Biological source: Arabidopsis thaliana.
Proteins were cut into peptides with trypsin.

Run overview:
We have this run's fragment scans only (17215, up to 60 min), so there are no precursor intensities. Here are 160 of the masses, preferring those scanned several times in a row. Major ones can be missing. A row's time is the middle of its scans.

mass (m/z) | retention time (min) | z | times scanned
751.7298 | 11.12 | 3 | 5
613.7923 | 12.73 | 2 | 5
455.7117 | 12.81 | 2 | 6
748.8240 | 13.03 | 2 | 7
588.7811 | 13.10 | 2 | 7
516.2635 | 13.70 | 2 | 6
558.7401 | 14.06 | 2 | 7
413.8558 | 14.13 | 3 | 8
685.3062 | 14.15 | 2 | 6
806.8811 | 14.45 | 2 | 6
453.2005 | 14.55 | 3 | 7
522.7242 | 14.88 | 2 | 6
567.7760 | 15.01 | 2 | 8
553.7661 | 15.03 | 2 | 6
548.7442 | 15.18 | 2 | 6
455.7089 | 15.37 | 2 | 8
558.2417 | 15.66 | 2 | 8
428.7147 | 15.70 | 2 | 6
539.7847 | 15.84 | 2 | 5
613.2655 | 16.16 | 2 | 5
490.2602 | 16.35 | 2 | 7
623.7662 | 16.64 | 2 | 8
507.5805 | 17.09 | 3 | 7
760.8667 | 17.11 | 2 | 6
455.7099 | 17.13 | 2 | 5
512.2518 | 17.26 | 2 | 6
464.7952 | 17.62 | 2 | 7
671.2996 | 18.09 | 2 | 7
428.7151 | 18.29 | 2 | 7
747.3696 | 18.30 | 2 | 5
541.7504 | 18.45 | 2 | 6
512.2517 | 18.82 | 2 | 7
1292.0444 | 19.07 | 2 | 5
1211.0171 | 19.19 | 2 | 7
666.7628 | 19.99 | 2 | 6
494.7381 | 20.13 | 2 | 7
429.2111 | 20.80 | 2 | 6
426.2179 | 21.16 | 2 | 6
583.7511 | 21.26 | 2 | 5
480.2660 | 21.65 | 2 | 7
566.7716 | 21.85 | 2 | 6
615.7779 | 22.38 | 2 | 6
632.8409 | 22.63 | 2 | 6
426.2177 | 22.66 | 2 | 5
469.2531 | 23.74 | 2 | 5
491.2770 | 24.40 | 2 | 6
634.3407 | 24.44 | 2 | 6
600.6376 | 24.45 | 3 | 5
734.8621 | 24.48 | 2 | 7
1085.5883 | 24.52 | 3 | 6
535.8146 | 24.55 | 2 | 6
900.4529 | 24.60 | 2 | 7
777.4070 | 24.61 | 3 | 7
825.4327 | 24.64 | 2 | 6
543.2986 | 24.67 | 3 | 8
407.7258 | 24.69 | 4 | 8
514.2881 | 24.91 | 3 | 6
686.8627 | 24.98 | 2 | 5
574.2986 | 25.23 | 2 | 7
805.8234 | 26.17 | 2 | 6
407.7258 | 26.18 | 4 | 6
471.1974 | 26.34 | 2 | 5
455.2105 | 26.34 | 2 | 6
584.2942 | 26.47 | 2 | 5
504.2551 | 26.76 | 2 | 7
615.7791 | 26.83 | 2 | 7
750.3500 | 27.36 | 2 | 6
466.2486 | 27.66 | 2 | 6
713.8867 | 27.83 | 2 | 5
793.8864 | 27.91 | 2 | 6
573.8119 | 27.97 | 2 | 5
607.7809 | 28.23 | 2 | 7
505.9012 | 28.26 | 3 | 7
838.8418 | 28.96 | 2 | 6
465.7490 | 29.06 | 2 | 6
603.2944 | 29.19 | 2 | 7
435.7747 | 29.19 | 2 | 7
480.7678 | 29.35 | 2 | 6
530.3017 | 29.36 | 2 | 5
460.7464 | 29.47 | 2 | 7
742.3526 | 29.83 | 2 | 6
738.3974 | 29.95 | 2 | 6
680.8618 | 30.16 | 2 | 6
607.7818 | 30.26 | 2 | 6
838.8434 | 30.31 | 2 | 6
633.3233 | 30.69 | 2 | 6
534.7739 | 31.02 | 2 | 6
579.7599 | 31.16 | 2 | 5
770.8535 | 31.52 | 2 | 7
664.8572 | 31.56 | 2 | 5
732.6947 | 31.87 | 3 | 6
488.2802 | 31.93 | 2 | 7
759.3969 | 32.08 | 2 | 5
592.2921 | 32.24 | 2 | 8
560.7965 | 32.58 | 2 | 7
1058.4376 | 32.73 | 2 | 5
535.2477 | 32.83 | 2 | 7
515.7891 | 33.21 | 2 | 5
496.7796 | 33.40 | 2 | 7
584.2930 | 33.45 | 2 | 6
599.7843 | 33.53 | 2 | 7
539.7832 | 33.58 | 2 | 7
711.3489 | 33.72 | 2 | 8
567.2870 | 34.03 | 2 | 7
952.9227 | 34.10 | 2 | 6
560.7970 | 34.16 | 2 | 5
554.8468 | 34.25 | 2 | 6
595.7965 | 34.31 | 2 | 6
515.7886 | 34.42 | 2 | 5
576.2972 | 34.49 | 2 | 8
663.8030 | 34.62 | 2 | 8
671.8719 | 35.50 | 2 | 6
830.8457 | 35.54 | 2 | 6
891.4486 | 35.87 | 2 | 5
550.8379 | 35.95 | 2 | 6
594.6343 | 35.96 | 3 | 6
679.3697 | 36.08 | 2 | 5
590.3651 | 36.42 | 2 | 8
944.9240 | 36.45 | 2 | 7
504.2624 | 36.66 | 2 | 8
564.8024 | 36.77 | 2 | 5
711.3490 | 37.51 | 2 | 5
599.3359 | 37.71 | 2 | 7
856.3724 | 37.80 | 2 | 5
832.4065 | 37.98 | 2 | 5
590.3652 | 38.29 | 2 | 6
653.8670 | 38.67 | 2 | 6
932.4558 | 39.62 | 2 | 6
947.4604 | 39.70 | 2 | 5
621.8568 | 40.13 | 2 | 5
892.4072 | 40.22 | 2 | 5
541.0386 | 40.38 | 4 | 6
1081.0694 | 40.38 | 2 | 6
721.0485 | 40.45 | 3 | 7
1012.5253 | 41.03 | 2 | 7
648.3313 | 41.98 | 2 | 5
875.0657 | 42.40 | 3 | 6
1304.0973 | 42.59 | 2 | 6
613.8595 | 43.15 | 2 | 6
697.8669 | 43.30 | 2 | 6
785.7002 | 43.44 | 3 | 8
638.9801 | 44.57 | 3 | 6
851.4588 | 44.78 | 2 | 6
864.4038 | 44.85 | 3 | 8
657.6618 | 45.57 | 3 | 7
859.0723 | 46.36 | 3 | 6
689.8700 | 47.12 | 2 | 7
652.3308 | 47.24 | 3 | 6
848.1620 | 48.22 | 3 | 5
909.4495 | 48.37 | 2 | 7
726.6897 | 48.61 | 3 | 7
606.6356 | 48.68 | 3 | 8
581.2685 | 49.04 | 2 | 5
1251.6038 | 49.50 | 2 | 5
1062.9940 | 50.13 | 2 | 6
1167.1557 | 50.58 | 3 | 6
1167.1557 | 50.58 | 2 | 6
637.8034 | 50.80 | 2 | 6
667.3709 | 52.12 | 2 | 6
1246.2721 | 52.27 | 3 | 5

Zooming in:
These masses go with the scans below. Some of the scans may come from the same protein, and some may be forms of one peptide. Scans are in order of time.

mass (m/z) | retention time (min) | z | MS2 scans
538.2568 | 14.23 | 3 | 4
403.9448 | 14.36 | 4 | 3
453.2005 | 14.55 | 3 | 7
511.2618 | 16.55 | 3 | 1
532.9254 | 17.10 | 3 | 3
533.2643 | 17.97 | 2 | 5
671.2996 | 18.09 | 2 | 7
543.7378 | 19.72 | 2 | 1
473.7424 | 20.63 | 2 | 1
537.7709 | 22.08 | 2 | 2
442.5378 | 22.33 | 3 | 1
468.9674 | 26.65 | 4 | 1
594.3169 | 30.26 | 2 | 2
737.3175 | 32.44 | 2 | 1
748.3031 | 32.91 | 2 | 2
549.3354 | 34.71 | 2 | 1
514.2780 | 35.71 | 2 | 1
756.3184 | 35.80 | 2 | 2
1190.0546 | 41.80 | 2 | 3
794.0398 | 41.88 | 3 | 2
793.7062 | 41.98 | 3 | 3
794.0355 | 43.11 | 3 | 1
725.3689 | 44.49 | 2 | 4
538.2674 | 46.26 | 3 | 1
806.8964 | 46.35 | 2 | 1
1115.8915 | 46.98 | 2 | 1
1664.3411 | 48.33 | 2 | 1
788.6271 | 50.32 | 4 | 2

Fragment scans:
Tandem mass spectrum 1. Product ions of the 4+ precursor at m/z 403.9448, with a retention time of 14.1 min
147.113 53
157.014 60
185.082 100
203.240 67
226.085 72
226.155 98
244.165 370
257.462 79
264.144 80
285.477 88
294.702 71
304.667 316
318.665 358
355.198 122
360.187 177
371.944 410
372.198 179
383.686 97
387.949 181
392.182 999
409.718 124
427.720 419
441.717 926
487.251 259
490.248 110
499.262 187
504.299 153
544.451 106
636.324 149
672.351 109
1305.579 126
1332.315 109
Best hit: VRDAGHM(ox)VPM(ox)DQPK
Confidence: confident, 99%
Source protein: Serine carboxypeptidase-like 49 (SCPL49, P32826)
Fragment matches:
147.11 y1
226.16 y2-H2O
244.17 y2
318.67 b6++
355.20 y3-NH3
392.18 b7++
441.72 b8++
487.25 y4
499.26 b5
636.32 b6

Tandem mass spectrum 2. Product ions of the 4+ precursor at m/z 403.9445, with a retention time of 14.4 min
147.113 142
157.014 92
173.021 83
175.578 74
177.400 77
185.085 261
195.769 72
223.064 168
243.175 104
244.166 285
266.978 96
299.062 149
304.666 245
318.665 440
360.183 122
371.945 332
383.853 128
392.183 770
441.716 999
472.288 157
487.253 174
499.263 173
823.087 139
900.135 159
The same precursor as scan 1 and at about the same time. Recurring here: scan 1's b5, b6++, b7++, b8++, y1, y2 and y4.
Best hit: VRDAGHM(ox)VPM(ox)DQPK
Confidence: confident, 99%
Source protein: Serine carboxypeptidase-like 49 (SCPL49, P32826)
Fragment matches:
147.11 y1
244.17 y2
318.67 b6++
392.18 b7++
441.72 b8++
487.25 y4
499.26 b5

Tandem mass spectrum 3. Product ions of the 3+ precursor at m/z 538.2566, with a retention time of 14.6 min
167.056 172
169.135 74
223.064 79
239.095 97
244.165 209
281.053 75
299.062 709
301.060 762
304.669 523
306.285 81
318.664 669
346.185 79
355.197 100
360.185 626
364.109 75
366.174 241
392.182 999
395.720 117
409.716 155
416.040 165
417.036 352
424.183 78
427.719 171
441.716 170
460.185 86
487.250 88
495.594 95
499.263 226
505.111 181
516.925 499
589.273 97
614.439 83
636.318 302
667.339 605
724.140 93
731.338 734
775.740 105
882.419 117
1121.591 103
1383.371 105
The same neutral mass as scan 2, at another charge and at about the same time. Recurring here: scan 2's b5, b6++, b7++, b8++, y2 and y4.
Best hit: VRDAGHM(ox)VPM(ox)DQPK
Confidence: fairly confident, 90%
Source protein: Serine carboxypeptidase-like 49 (SCPL49, P32826)
Fragment matches:
244.17 y2
318.66 b6++
355.20 y3-NH3
366.17 y6++
392.18 b7++
441.72 b8++
487.25 y4
499.26 b5
516.93 p-CH4SO+++
636.32 b6
667.34 y6-CH4SO
731.34 y6
882.42 b8

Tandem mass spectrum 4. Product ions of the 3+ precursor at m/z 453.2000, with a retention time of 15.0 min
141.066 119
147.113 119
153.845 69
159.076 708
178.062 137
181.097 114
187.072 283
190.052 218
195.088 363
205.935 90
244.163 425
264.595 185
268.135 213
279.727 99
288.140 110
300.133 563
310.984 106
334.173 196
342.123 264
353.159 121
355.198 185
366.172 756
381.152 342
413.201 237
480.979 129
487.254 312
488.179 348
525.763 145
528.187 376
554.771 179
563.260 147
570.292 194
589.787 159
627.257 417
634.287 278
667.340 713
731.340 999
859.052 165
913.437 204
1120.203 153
Relative to scan 3, this peptide measures about 255.17 Da lighter. The peaks in common include that scan's y2, y4, y6 and y6++. Moved by the same mass, divided by the ion's charge: that scan's b6 to 381.15 (b4 here), b7++ to 264.60 (b5++ here), b8 to 627.26 (b6 here).
Best hit: DAGHM(ox)VPM(ox)DQPK
Confidence: confident, 99%
Source protein: Serine carboxypeptidase-like 49 (SCPL49, P32826) (or a close relative)
Fragment matches:
147.11 y1
159.08 a2
187.07 b2
195.09 GH internal
244.16 y2
264.60 b5++
334.17 y6-CH4SO++
342.12 GHM(ox) internal
353.16 a4
355.20 y3-NH3
366.17 y6++
381.15 b4
487.25 y4
488.18 PM(ox)DQ internal
528.19 b5
563.26 b6-CH4SO
570.29 y5-CH4SO
627.26 b6
634.29 y5
667.34 y6-CH4SO
731.34 y6

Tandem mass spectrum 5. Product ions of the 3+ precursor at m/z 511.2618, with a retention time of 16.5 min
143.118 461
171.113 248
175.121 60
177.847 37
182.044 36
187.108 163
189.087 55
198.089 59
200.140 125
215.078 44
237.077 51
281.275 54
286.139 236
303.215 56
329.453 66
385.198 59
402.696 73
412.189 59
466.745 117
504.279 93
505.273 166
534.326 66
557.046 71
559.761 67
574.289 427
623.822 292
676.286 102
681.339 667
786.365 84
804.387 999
Best hit: GLDVGSAKPSDSDRK
Confidence: confident, 99%
Source protein: tRNA dimethylallyltransferase 9 (IPT9, Q9C5J6)
Fragment matches:
143.12 a2
171.11 b2
200.14 AK internal
286.14 b3
303.22 y2
402.70 y7++
466.75 y8++
505.27 y4
574.29 y11++
623.82 y12++
681.34 y13++
786.37 y7-H2O
804.39 y7

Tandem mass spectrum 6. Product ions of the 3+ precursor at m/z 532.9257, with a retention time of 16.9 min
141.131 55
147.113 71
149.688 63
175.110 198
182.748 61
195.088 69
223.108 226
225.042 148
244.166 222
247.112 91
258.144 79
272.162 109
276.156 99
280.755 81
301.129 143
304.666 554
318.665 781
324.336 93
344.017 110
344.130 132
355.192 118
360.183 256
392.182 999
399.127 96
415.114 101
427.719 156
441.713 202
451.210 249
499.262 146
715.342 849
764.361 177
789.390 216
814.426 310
Relative to scan 3, the neutral mass is about 15.99 Da lighter. The peaks in common include that scan's b5, b6++, b7++, b8++ and y2. Moved by the same mass: that scan's y6 to 715.34.
Best hit: VRDAGHM(ox)VPMDQPK
Confidence: fairly confident, 90%
Source protein: Serine carboxypeptidase-like 49 (SCPL49, P32826)
Fragment matches:
147.11 y1
195.09 GH internal
244.17 y2
247.11 M(ox)V internal
318.67 b6++
344.13 PMD internal
392.18 b7++
441.71 b8++
499.26 b5
715.34 y6

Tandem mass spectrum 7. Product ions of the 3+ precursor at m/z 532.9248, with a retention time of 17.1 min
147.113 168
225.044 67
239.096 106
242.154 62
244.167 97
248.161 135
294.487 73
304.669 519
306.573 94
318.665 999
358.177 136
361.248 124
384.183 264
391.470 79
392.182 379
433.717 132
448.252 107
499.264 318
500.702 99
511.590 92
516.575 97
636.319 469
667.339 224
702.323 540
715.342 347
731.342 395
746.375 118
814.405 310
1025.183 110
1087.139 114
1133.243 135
Same precursor as scan 6 and at about the same time. Shared peaks include scan 6's b5, b6++, b7++, y1, y2 and y6.
Best hit: VRDAGHM(ox)VPMDQPK
Confidence: leaning, 75%
Competing matches: VRDAGHMVPM(ox)DQPK, doubtful, 15%
The site of the modification is ambiguous.
Source protein: Serine carboxypeptidase-like 49 (SCPL49, P32826)
Fragment matches, assuming the first:
147.11 y1
244.17 y2
318.67 b6++
358.18 y6++
392.18 b7++
499.26 b5
511.59 p-CH4SO+++
636.32 b6
715.34 y6
814.41 y7

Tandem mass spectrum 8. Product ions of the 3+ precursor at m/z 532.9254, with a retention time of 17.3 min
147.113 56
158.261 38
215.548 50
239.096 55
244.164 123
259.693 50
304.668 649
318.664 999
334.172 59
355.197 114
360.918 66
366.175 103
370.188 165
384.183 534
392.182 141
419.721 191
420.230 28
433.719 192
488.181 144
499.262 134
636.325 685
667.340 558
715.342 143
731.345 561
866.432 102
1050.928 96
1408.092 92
Same precursor as scan 6 and at about the same time. A modification may sit on another residue here, which would move the fragments between the two sites. Shared peaks include scan 6's b5, b6++, y1 and y2.
Best hit: VRDAGHMVPM(ox)DQPK
Confidence: fairly confident, 90%
Source protein: Serine carboxypeptidase-like 49 (SCPL49, P32826)
Fragment matches:
147.11 y1
244.16 y2
318.66 b6++
334.17 y6-CH4SO++
355.20 y3-NH3
366.18 y6++
384.18 b7++
433.72 b8++
488.18 PM(ox)DQ internal
499.26 b5
636.33 b6
667.34 y6-CH4SO
731.35 y6
866.43 b8

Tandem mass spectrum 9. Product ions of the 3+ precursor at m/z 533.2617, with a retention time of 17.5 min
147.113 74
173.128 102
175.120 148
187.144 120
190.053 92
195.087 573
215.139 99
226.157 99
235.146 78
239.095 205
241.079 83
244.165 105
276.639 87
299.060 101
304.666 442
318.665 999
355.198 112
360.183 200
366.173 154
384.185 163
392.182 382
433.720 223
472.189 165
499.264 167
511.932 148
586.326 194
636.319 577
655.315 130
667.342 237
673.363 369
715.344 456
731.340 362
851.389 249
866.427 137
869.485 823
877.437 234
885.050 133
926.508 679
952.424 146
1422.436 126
Best hit: VRDAGHMVPM(ox)DQPK picked at isotope +1
Confidence: fairly confident, 90%
Source protein: Serine carboxypeptidase-like 49 (SCPL49, P32826)
Fragment matches:
147.11 y1
226.16 y2-H2O
244.17 y2
318.67 b6++
355.20 y3-NH3
366.17 y6++
384.19 b7++
433.72 b8++
499.26 b5
636.32 b6
667.34 y6-CH4SO
731.34 y6
866.43 b8

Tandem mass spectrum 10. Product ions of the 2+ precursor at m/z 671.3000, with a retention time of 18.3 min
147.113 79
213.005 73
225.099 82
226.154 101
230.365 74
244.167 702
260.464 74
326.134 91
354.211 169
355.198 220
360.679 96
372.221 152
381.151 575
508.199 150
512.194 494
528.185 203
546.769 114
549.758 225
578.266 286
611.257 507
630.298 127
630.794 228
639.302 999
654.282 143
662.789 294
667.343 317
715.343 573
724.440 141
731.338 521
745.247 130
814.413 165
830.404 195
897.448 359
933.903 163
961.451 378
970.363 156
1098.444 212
Relative to scan 4, the neutral mass is about 15.99 Da lighter. Shared peaks include that scan's b4, y1, y2 and y6. Moved by the same mass: scan 4's b5 to 512.19, b6 to 611.26.
Best hit: DAGHMVPM(ox)DQPK
Confidence: confident, 98%
Source protein: Serine carboxypeptidase-like 49 (SCPL49, P32826) (or a close relative)
Fragment matches:
147.11 y1
226.15 y2-H2O
244.17 y2
354.21 y3-H2O
355.20 y3-NH3
372.22 y3
381.15 b4
512.19 b5
549.76 y9++
578.27 y10++
611.26 b6
639.30 p-CH4SO++
662.79 p-NH3++
667.34 y6-CH4SO
731.34 y6
830.40 y7
897.45 y8-CH4SO
961.45 y8
970.36 b9
1098.44 b10

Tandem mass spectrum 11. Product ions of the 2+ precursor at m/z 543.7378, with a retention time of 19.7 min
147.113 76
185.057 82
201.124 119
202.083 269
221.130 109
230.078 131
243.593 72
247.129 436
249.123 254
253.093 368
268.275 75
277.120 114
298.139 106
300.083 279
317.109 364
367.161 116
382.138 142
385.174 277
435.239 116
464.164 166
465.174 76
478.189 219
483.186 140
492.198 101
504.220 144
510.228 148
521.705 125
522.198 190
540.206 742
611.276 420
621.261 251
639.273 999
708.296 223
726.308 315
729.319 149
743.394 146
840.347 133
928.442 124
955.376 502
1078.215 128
Best hit: HDETGVSNDL
Confidence: confident, 99%
Source protein: Serine carboxypeptidase-like 49 (SCPL49, P32826)
Fragment matches:
202.08 SN internal
230.08 ND internal
247.13 y2
253.09 b2
317.11 SND internal
382.14 b3
465.17 b4-H2O
478.19 b9++
483.19 b4
522.20 b5-H2O
540.21 b5
611.28 a6
621.26 b6-H2O
639.27 b6
708.30 b7-H2O
726.31 b7
840.35 b8
955.38 b9

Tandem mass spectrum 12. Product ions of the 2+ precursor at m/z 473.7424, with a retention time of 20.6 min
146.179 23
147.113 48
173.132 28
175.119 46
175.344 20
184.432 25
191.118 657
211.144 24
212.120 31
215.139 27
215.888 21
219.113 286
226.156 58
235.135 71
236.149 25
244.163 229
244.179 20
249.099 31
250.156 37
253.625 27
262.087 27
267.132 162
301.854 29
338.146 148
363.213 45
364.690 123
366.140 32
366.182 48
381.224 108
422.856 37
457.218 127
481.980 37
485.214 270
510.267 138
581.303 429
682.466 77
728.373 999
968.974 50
Best hit: AFFAEHPK
Confidence: confident, 99%
Source protein: Serine carboxypeptidase-like 49 (SCPL49, P32826)
Fragment matches:
147.11 y1
191.12 a2
219.11 b2
226.16 y2-H2O
244.16 y2
338.15 AEH internal
363.21 y3-H2O
364.69 y6++
366.18 b3
381.22 y3
485.21 FAEH internal
510.27 y4
581.30 y5
728.37 y6

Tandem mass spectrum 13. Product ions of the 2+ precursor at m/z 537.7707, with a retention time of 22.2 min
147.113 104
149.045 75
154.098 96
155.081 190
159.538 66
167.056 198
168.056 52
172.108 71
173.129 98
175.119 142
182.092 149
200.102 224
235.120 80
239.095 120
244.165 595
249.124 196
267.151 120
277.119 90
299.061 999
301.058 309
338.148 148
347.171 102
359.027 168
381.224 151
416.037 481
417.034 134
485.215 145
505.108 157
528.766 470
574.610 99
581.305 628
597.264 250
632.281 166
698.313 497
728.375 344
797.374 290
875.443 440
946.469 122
Relative to scan 12, this peptide measures about 128.06 Da heavier. The peaks in common include scan 12's y1, y2, y3, y5 and y6. Shifted by that mass: that scan's b2 to 347.17 (b3 here).
Best hit: QAFFAEHPK
Confidence: confident, 99%
Source protein: Serine carboxypeptidase-like 49 (SCPL49, P32826)
Fragment matches:
147.11 y1
172.11 a2
182.09 b2-H2O
200.10 b2
244.17 y2
338.15 AEH internal
347.17 b3
381.22 y3
485.22 FAEH internal
528.77 p-H2O++
581.31 y5
728.38 y6
875.44 y7
946.47 y8

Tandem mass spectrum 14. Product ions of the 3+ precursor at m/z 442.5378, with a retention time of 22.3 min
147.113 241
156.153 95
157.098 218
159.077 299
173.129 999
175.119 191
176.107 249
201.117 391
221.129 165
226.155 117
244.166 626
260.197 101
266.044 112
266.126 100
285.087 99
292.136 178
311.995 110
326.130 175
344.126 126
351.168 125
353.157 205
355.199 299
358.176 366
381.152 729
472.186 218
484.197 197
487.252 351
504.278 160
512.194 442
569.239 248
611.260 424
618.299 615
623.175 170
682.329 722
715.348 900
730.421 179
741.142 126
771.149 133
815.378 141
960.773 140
Against scan 10, this peptide measures about 15.99 Da lighter. The peaks in common include scan 10's b4, b5, b6, y1 and y2. Moved by the same mass: that scan's y6 to 715.35.
Best hit: DAGHMVPMDQPK
Confidence: confident, 99%
Source protein: Serine carboxypeptidase-like 49 (SCPL49, P32826) (or a close relative)
Fragment matches:
147.11 y1
159.08 a2
226.16 y2-H2O
244.17 y2
266.13 AGH internal
326.13 GHM internal
344.13 PMD internal
353.16 a4
355.20 y3-NH3
358.18 y6++
381.15 b4
472.19 PMDQ internal
484.20 a5
487.25 y4
512.19 b5
569.24 PMDQP internal
611.26 b6
715.35 y6

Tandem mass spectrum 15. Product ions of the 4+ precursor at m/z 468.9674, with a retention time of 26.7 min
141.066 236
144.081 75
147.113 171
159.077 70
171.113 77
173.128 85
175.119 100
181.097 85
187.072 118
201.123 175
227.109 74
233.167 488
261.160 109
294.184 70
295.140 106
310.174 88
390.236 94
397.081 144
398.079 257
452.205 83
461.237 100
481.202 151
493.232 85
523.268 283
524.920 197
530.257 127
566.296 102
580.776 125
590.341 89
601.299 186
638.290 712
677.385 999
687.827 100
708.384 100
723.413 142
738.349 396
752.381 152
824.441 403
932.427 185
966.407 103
Best hit: ADGGPTVDDLGHHAGYYK
Confidence: confident, 99%
Source protein: Serine carboxypeptidase-like 49 (SCPL49, P32826)
Fragment matches:
147.11 y1
159.08 a2
187.07 b2
310.17 y2
481.20 b6-H2O
523.27 y9++
524.92 y14+++
530.26 y4
580.78 y10++
601.30 y5
638.29 y11++
687.83 y12++
738.35 y6
932.43 y8

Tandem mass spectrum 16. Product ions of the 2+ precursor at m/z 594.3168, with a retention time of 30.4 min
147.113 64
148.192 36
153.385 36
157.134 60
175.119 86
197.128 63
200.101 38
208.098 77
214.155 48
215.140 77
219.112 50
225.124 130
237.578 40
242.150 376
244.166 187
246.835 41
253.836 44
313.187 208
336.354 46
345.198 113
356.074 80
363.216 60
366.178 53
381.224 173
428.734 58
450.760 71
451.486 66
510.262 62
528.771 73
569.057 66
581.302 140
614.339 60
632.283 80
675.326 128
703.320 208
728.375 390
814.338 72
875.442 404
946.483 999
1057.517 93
Relative to scan 13, the neutral mass is about 113.09 Da heavier. The peaks in common include scan 13's y1, y2, y3, y5, y6, y7 and y8. Moved by the same mass: scan 13's b2 to 313.19 (b3 here).
Best hit: LQAFFAEHPK
Confidence: confident, 99%
Source protein: Serine carboxypeptidase-like 49 (SCPL49, P32826)
Fragment matches:
147.11 y1
200.10 QA internal
214.16 a2
219.11 AF internal
225.12 b2-NH3
242.15 b2
244.17 y2
313.19 b3
363.22 y3-H2O
381.22 y3
510.26 y4
528.77 y9-H2O++
581.30 y5
728.38 y6
875.44 y7
946.48 y8
1057.52 y9-NH3

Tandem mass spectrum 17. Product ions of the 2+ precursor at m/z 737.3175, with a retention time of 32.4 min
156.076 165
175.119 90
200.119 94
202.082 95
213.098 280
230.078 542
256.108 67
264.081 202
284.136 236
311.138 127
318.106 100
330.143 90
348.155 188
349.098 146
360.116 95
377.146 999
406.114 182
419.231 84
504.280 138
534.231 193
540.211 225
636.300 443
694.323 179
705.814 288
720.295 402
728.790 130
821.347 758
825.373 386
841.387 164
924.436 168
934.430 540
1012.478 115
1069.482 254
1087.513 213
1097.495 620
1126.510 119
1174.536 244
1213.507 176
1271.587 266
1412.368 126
Best hit: NDFYITGESYAGH
Confidence: confident, 99%
Source protein: Serine carboxypeptidase-like 49 (SCPL49, P32826) (or a close relative)
Fragment matches:
156.08 y1
202.08 a2
213.10 y2
230.08 b2
284.14 y3
311.14 FY internal
360.12 b3-NH3
377.15 b3
534.23 y5
540.21 b4
720.30 y7
821.35 y8
934.43 y9
1097.50 y10

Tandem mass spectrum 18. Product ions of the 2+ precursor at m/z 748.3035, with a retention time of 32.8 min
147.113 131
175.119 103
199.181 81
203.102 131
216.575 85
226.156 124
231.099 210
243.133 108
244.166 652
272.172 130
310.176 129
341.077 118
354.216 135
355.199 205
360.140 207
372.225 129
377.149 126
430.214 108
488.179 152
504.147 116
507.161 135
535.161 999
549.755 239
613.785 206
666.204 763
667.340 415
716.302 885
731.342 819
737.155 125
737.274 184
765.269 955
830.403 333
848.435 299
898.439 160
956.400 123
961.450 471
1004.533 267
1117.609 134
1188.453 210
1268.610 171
Best hit: no reliable match

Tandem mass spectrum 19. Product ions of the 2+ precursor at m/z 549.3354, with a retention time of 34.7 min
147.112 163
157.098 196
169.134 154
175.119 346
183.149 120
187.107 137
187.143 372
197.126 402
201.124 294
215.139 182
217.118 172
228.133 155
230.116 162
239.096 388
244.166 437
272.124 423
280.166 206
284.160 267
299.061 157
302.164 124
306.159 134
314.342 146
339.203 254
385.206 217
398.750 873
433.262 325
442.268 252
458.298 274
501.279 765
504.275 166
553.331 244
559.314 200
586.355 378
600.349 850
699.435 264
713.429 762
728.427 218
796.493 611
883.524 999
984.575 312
Best hit: LTSPLQTLPK
Confidence: confident, 99%
Source protein: Replication factor C subunit 1 (RFC1, Q9C587)
Fragment matches:
147.11 y1
187.14 a2
197.13 b2-H2O
215.14 b2
244.17 y2
284.16 b3-H2O
339.20 PLQ internal
398.75 y7++
433.26 y8-H2O++
442.27 y8++
458.30 y4
553.33 PLQTL internal
586.36 y5
699.44 y6
796.49 y7
883.52 y8
984.58 y9
Probable second peptide in the scan: GVDILVATPGR [z=2] - b2 157.10, y1 175.12, b3 272.12, b4 385.21, y5 501.28, y6 600.35, y7 713.43

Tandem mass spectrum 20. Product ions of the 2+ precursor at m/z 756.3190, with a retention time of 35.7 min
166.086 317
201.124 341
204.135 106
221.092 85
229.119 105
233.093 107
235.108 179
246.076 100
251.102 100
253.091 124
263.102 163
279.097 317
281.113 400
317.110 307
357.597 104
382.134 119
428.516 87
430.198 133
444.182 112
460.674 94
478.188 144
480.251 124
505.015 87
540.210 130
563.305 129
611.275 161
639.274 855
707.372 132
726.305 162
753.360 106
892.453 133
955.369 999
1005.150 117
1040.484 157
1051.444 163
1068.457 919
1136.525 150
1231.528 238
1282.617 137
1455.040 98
Compared with scan 11, the neutral mass is about 425.16 Da heavier. The peaks in common include scan 11's b2, b3, b5, b6, b7, b9 and b9++.
Best hit: HDETGVSNDLYDF
Confidence: confident, 99%
Source protein: Serine carboxypeptidase-like 49 (SCPL49, P32826)
Fragment matches:
166.09 y1
201.12 DL-CO internal
229.12 DL internal
251.10 YD-CO internal
253.09 b2
263.10 y2-H2O
279.10 YD internal
281.11 y2
317.11 SND internal
382.13 b3
444.18 y3
478.19 b9++
540.21 b5
611.28 a6
639.27 b6
726.31 b7
955.37 b9
1051.44 b10-NH3
1068.46 b10
1231.53 b11

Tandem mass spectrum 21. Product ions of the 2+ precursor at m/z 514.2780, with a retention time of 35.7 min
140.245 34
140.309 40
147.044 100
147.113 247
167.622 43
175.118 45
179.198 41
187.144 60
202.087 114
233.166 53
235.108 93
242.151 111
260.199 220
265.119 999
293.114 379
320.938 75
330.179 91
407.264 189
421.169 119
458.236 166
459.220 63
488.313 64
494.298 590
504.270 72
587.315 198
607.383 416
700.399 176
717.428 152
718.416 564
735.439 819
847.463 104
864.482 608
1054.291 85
Best hit: YEQLSFLK
Confidence: confident, 99%
Source protein: Serine carboxypeptidase-like 49 (SCPL49, P32826)
Fragment matches:
147.11 y1
235.11 SF internal
242.15 QL internal
260.20 y2
265.12 a2
293.11 b2
407.26 y3
421.17 b3
494.30 y4
607.38 y5
717.43 y6-H2O
718.42 y6-NH3
735.44 y6
847.46 y7-NH3
864.48 y7

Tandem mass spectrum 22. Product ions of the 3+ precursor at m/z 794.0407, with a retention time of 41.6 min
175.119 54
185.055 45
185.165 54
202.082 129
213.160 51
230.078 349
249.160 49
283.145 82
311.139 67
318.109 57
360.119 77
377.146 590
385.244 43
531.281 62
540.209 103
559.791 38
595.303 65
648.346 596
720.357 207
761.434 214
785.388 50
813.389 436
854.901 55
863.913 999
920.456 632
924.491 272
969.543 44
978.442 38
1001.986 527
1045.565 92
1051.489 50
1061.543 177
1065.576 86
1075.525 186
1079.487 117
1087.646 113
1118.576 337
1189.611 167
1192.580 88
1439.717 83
Best hit: no reliable match
Seems to contain ions of: NDFYITGESYAGHYIPAFASR [z=3] - y1 175.12, b2 230.08, b3 377.15, b4 540.21, y6 648.35, y7 761.43, y8 924.49, y10 1118.58, y11 1189.61

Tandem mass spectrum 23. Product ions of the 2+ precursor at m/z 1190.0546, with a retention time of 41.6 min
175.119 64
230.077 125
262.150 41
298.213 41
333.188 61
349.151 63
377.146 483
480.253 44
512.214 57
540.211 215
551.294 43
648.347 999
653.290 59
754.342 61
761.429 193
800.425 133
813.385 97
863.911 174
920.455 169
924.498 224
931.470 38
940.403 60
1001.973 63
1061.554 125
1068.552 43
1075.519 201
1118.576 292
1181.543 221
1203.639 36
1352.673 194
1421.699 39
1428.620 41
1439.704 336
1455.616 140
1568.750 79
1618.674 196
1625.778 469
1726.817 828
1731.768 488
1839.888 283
Against scan 17, the neutral mass is about 905.47 Da heavier. Shared peaks include scan 17's b2, b3 and b4. Moved by the same mass: scan 17's y1 to 1061.55 (y9 here), y2 to 1118.58 (y10 here), y5 to 1439.70 (y13 here), y7 to 1625.78 (y15 here), y8 to 1726.82 (y16 here).
Best hit: NDFYITGESYAGHYIPAFASR
Confidence: confident, 99%
Source protein: Serine carboxypeptidase-like 49 (SCPL49, P32826)
Fragment matches:
175.12 y1
230.08 b2
262.15 y2
333.19 y3
349.15 a3
377.15 b3
480.25 y4
512.21 a4
540.21 b4
551.29 y5
648.35 y6
653.29 b5
754.34 b6
761.43 y7
813.39 y15++
863.91 y16++
920.46 y17++
924.50 y8
940.40 b8
1001.97 y18++
1061.55 y9
1075.52 y19++
1118.58 y10
1181.54 p-NH3++
1352.67 y12
1421.70 y13-H2O
1439.70 y13
1455.62 b13
1568.75 y14
1618.67 b14
1625.78 y15
1726.82 y16
1731.77 b15
1839.89 y17

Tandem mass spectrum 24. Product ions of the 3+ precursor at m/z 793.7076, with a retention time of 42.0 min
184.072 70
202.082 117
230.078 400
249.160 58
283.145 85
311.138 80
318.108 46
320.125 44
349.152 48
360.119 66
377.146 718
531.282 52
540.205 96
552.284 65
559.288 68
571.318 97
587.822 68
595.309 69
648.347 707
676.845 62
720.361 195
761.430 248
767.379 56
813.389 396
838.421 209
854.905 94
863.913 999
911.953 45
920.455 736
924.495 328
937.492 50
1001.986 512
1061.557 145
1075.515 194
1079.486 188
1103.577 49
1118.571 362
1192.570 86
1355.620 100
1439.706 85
The same neutral mass as scan 23, in a different charge state and at about the same time. Recurring here: that scan's y9, y10, y13, y15++, y16++, y17++, y18++ and y19++.
Best hit: NDFYITGESYAGHYIPAFASR
Confidence: confident, 99%
Source protein: Serine carboxypeptidase-like 49 (SCPL49, P32826)
Fragment matches:
202.08 a2
230.08 b2
283.15 FY-CO internal
311.14 FY internal
349.15 a3
360.12 b3-NH3
377.15 b3
531.28 y9++
540.21 b4
595.31 y11++
648.35 y6
676.85 y12++
720.36 y13++
761.43 y7
813.39 y15++
854.91 y16-H2O++
863.91 y16++
920.46 y17++
924.50 y8
1001.99 y18++
1061.56 y9
1075.52 y19++
1118.57 y10
1439.71 y13

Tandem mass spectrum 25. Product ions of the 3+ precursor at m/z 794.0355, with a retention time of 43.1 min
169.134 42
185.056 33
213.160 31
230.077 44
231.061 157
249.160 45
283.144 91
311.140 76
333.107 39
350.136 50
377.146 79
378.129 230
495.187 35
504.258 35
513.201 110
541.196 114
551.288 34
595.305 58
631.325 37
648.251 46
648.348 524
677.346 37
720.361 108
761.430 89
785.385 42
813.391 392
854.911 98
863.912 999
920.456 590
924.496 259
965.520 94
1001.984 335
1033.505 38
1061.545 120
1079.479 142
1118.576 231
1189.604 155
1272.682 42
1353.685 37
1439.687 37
Against scan 24, the neutral mass is about 0.98 Da heavier. Shared peaks include scan 24's y10, y11++, y13, y13++, y15++, y16++, y17++ and y18++. Moved by the same mass: that scan's b2 to 231.06, b3 to 378.13, b4 to 541.20.
Best hit: N(deam)DFYITGESYAGHYIPAFASR
Confidence: fairly confident, 95%
Source protein: Serine carboxypeptidase-like 49 (SCPL49, P32826)
Fragment matches:
231.06 b2
283.14 FY-CO internal
311.14 FY internal
350.14 a3
378.13 b3
513.20 a4
541.20 b4
551.29 y5
595.31 y11++
631.33 y6-NH3
648.35 y6
720.36 y13++
761.43 y7
813.39 y15++
854.91 y16-H2O++
863.91 y16++
920.46 y17++
924.50 y8
1001.98 y18++
1061.55 y9
1118.58 y10
1189.60 y11
1439.69 y13

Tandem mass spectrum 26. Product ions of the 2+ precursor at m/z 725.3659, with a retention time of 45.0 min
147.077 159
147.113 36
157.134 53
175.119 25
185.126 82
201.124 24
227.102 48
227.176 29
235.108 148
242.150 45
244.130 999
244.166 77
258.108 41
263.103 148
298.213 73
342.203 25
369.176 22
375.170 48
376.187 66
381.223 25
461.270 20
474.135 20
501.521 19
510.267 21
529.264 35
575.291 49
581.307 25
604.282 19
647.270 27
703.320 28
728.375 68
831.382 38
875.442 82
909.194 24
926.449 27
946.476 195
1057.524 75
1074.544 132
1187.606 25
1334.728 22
Compared with scan 16, the neutral mass is about 262.10 Da heavier. The peaks in common include scan 16's y1, y2, y3, y4, y5, y6, y7 and y8. Shifted by that mass: that scan's b3 to 575.29 (b5 here).
Best hit: DFLQAFFAEHPK
Confidence: confident, 99%
Source protein: Serine carboxypeptidase-like 49 (SCPL49, P32826)
Fragment matches:
147.11 y1
235.11 a2
244.17 y2
263.10 b2
376.19 b3
381.22 y3
510.27 y4
529.26 y9-NH3++
575.29 b5
581.31 y5
728.38 y6
875.44 y7
946.48 y8
1057.52 y9-NH3
1074.54 y9
1187.61 y10

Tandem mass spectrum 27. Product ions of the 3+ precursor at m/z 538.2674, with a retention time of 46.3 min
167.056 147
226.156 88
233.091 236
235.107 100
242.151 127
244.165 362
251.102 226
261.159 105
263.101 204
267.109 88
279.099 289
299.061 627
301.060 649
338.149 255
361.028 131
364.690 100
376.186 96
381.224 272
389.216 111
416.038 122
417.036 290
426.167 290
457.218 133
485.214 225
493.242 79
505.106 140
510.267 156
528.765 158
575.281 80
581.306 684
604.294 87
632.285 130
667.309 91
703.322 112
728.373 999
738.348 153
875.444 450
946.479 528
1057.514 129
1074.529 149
Compared with scan 26, this peptide measures about 163.06 Da heavier. Recurring here: scan 26's y2, y3, y4, y5, y6, y7, y8 and y9. Shifted by that mass: that scan's b2 to 426.17 (b3 here), b5 to 738.35 (b6 here).
Best hit: YDFLQAFFAEHPK
Confidence: confident, 99%
Source protein: Serine carboxypeptidase-like 49 (SCPL49, P32826)
Fragment matches:
226.16 y2-H2O
235.11 DF-CO internal
242.15 LQ internal
244.17 y2
251.10 a2
261.16 FL internal
263.10 DF internal
267.11 EH internal
279.10 b2
338.15 AEH internal
364.69 y6++
376.19 DFL internal
381.22 y3
389.22 FLQ internal
426.17 b3
485.21 FAEH internal
493.24 y4-NH3
510.27 y4
528.77 y9-H2O++
581.31 y5
667.31 b5
728.37 y6
738.35 b6
875.44 y7
946.48 y8
1057.51 y9-NH3
1074.53 y9

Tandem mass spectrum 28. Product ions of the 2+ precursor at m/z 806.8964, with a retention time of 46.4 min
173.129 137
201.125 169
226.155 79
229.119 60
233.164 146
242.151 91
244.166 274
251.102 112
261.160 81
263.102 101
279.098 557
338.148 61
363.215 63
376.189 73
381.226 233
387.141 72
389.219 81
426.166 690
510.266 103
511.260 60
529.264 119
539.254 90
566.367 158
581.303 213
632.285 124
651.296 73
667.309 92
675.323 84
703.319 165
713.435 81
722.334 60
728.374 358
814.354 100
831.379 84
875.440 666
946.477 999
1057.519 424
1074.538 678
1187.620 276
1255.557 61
The same neutral mass as scan 27, in a different charge state and at about the same time. Shared peaks include that scan's y2, y3, y4, y5, y6, y7, y8 and y9.
Best hit: YDFLQAFFAEHPK
Confidence: confident, 99%
Source protein: Serine carboxypeptidase-like 49 (SCPL49, P32826)
Fragment matches:
226.16 y2-H2O
233.16 FL-CO internal
242.15 LQ internal
244.17 y2
251.10 a2
261.16 FL internal
263.10 DF internal
279.10 b2
338.15 AEH internal
363.22 y3-H2O
376.19 DFL internal
381.23 y3
389.22 FLQ internal
426.17 b3
510.27 y4
529.26 y9-NH3++
539.25 b4
581.30 y5
667.31 b5
728.37 y6
875.44 y7
946.48 y8
1057.52 y9-NH3
1074.54 y9
1187.62 y10

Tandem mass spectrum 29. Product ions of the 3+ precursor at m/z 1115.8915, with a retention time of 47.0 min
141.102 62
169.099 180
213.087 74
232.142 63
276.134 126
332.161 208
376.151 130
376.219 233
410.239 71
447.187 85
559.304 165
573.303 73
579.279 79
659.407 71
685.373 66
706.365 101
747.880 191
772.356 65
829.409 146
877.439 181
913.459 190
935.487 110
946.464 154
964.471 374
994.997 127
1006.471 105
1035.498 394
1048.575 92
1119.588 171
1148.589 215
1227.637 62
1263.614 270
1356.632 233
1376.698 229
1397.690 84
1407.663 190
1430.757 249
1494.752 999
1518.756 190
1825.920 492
Best hit: GFAIGNGLTDPALQYPAYPDYALEM(ox)GLITQK picked at isotope +2
Confidence: fairly confident, 90%
Source protein: Serine carboxypeptidase-like 49 (SCPL49, P32826)
Fragment matches:
141.10 PA-CO internal
169.10 PA internal
213.09 DP internal
276.13 b3
332.16 YPA internal
376.15 YPD internal
376.22 y3
410.24 PALQ internal
447.19 AYPD internal
573.30 PALQY internal
659.41 y6
747.88 y13++
829.41 y14++
913.46 y16++
935.49 y8
946.46 b10
995.00 y17++
1048.58 y9
1227.64 b13
1397.69 y12
1430.76 y13-CH4SO
1494.75 y13
1518.76 b15
1825.92 y16

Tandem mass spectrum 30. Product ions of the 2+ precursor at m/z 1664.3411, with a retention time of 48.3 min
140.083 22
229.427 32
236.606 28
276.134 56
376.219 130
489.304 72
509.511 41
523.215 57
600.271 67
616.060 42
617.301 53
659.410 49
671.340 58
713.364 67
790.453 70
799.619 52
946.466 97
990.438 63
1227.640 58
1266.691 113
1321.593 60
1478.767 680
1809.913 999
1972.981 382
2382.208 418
Best hit: GFAIGNGLTDPALQYPAYPDYALEMGLITQK
Confidence: fairly confident, 90%
Source protein: Serine carboxypeptidase-like 49 (SCPL49, P32826)
Fragment matches:
276.13 b3
376.22 y3
489.30 y4
600.27 b7-NH3
617.30 b7
659.41 y6
713.36 b8-NH3
790.45 y7
946.47 b10
1227.64 b13
1266.69 y11
1478.77 y13
1809.91 y16
1972.98 y17
2382.21 y21

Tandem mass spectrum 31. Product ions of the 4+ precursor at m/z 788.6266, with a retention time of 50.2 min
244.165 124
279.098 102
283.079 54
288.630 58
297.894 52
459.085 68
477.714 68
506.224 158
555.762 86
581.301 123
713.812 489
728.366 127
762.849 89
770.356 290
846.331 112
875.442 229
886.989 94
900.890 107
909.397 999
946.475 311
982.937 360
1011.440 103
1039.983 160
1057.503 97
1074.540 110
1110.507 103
Compared with scan 27, this peptide measures about 1538.70 Da heavier. Recurring here: that scan's y2, y5, y6, y7, y8 and y9.
Best hit: SDIRHDETGVSNDLYDFLQAFFAEHPK
Confidence: confident, 99%
Source protein: Serine carboxypeptidase-like 49 (SCPL49, P32826)
Fragment matches:
244.17 y2
279.10 YD internal
477.71 b8++
506.22 b9++
555.76 b10++
581.30 y5
713.81 b13++
728.37 y6
770.36 b14++
875.44 y7
900.89 b16-NH3++
909.40 b16++
946.48 y8
982.94 b17++
1011.44 b9
1057.50 y9-NH3
1074.54 y9
1110.51 b10

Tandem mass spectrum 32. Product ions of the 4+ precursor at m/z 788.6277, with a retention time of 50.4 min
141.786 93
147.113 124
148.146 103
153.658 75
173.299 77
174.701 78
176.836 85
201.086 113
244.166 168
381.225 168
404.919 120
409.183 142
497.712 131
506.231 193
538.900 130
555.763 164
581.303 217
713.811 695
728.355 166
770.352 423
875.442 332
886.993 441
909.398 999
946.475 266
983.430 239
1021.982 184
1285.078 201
Same precursor as scan 31 and at about the same time. The peaks in common include scan 31's b10++, b13++, b14++, b16++, y2, y5, y7 and y8.
Best hit: SDIRHDETGVSNDLYDFLQAFFAEHPK
Confidence: fairly confident, 90%
Source protein: Serine carboxypeptidase-like 49 (SCPL49, P32826)
Fragment matches:
147.11 y1
201.09 AE internal
244.17 y2
381.23 y3
497.71 b9-NH3++
506.23 b9++
555.76 b10++
581.30 y5
713.81 b13++
770.35 b14++
875.44 y7
909.40 b16++
946.48 y8

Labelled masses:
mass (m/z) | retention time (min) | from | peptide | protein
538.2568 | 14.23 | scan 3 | VRDAGHM(ox)VPM(ox)DQPK | SCPL49
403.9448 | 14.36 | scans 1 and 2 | VRDAGHM(ox)VPM(ox)DQPK | SCPL49
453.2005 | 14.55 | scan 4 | DAGHM(ox)VPM(ox)DQPK | SCPL49 (or a close relative)
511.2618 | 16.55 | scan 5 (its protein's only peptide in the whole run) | GLDVGSAKPSDSDRK | IPT9 (rests on one peptide)
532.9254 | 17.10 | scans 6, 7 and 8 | VRDAGHM(ox)VPMDQPK | SCPL49
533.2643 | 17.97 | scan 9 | VRDAGHMVPM(ox)DQPK picked at isotope +1 | SCPL49
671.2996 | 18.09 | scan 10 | DAGHMVPM(ox)DQPK | SCPL49 (or a close relative)
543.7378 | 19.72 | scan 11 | HDETGVSNDL | SCPL49
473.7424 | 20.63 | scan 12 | AFFAEHPK | SCPL49
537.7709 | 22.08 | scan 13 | QAFFAEHPK | SCPL49
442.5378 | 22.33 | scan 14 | DAGHMVPMDQPK | SCPL49 (or a close relative)
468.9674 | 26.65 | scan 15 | ADGGPTVDDLGHHAGYYK | SCPL49
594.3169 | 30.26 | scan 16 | LQAFFAEHPK | SCPL49
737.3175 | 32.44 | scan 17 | NDFYITGESYAGH | SCPL49 (or a close relative)
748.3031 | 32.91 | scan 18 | unknown | -
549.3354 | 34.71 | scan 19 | LTSPLQTLPK | RFC1
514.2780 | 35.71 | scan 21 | YEQLSFLK | SCPL49
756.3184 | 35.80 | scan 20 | HDETGVSNDLYDF | SCPL49
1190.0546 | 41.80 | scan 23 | NDFYITGESYAGHYIPAFASR | SCPL49
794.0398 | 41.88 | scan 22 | unknown | -
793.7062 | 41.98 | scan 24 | NDFYITGESYAGHYIPAFASR | SCPL49
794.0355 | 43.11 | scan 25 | N(deam)DFYITGESYAGHYIPAFASR | SCPL49
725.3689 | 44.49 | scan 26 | DFLQAFFAEHPK | SCPL49
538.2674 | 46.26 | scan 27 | YDFLQAFFAEHPK | SCPL49
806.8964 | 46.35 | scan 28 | YDFLQAFFAEHPK | SCPL49
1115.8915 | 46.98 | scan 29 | GFAIGNGLTDPALQYPAYPDYALEM(ox)GLITQK picked at isotope +2 | SCPL49
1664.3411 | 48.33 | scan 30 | GFAIGNGLTDPALQYPAYPDYALEMGLITQK | SCPL49
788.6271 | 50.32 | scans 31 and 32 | SDIRHDETGVSNDLYDFLQAFFAEHPK | SCPL49

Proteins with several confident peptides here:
- Scans 1, 2, 3, 4, 6, 7, 8, 9, 10, 11, 12, 13, 14, 15, 16, 17, 20, 21, 23, 24, 25, 26, 27, 28, 29, 30, 31 and 32: 15 peptides of Serine carboxypeptidase-like 49 (SCPL49, P32826). These scans cover residues 88-105, 191-217, 221-241, 258-288 and 461-482 of its 516 residues. 2 of the peptides could also come from a close relative.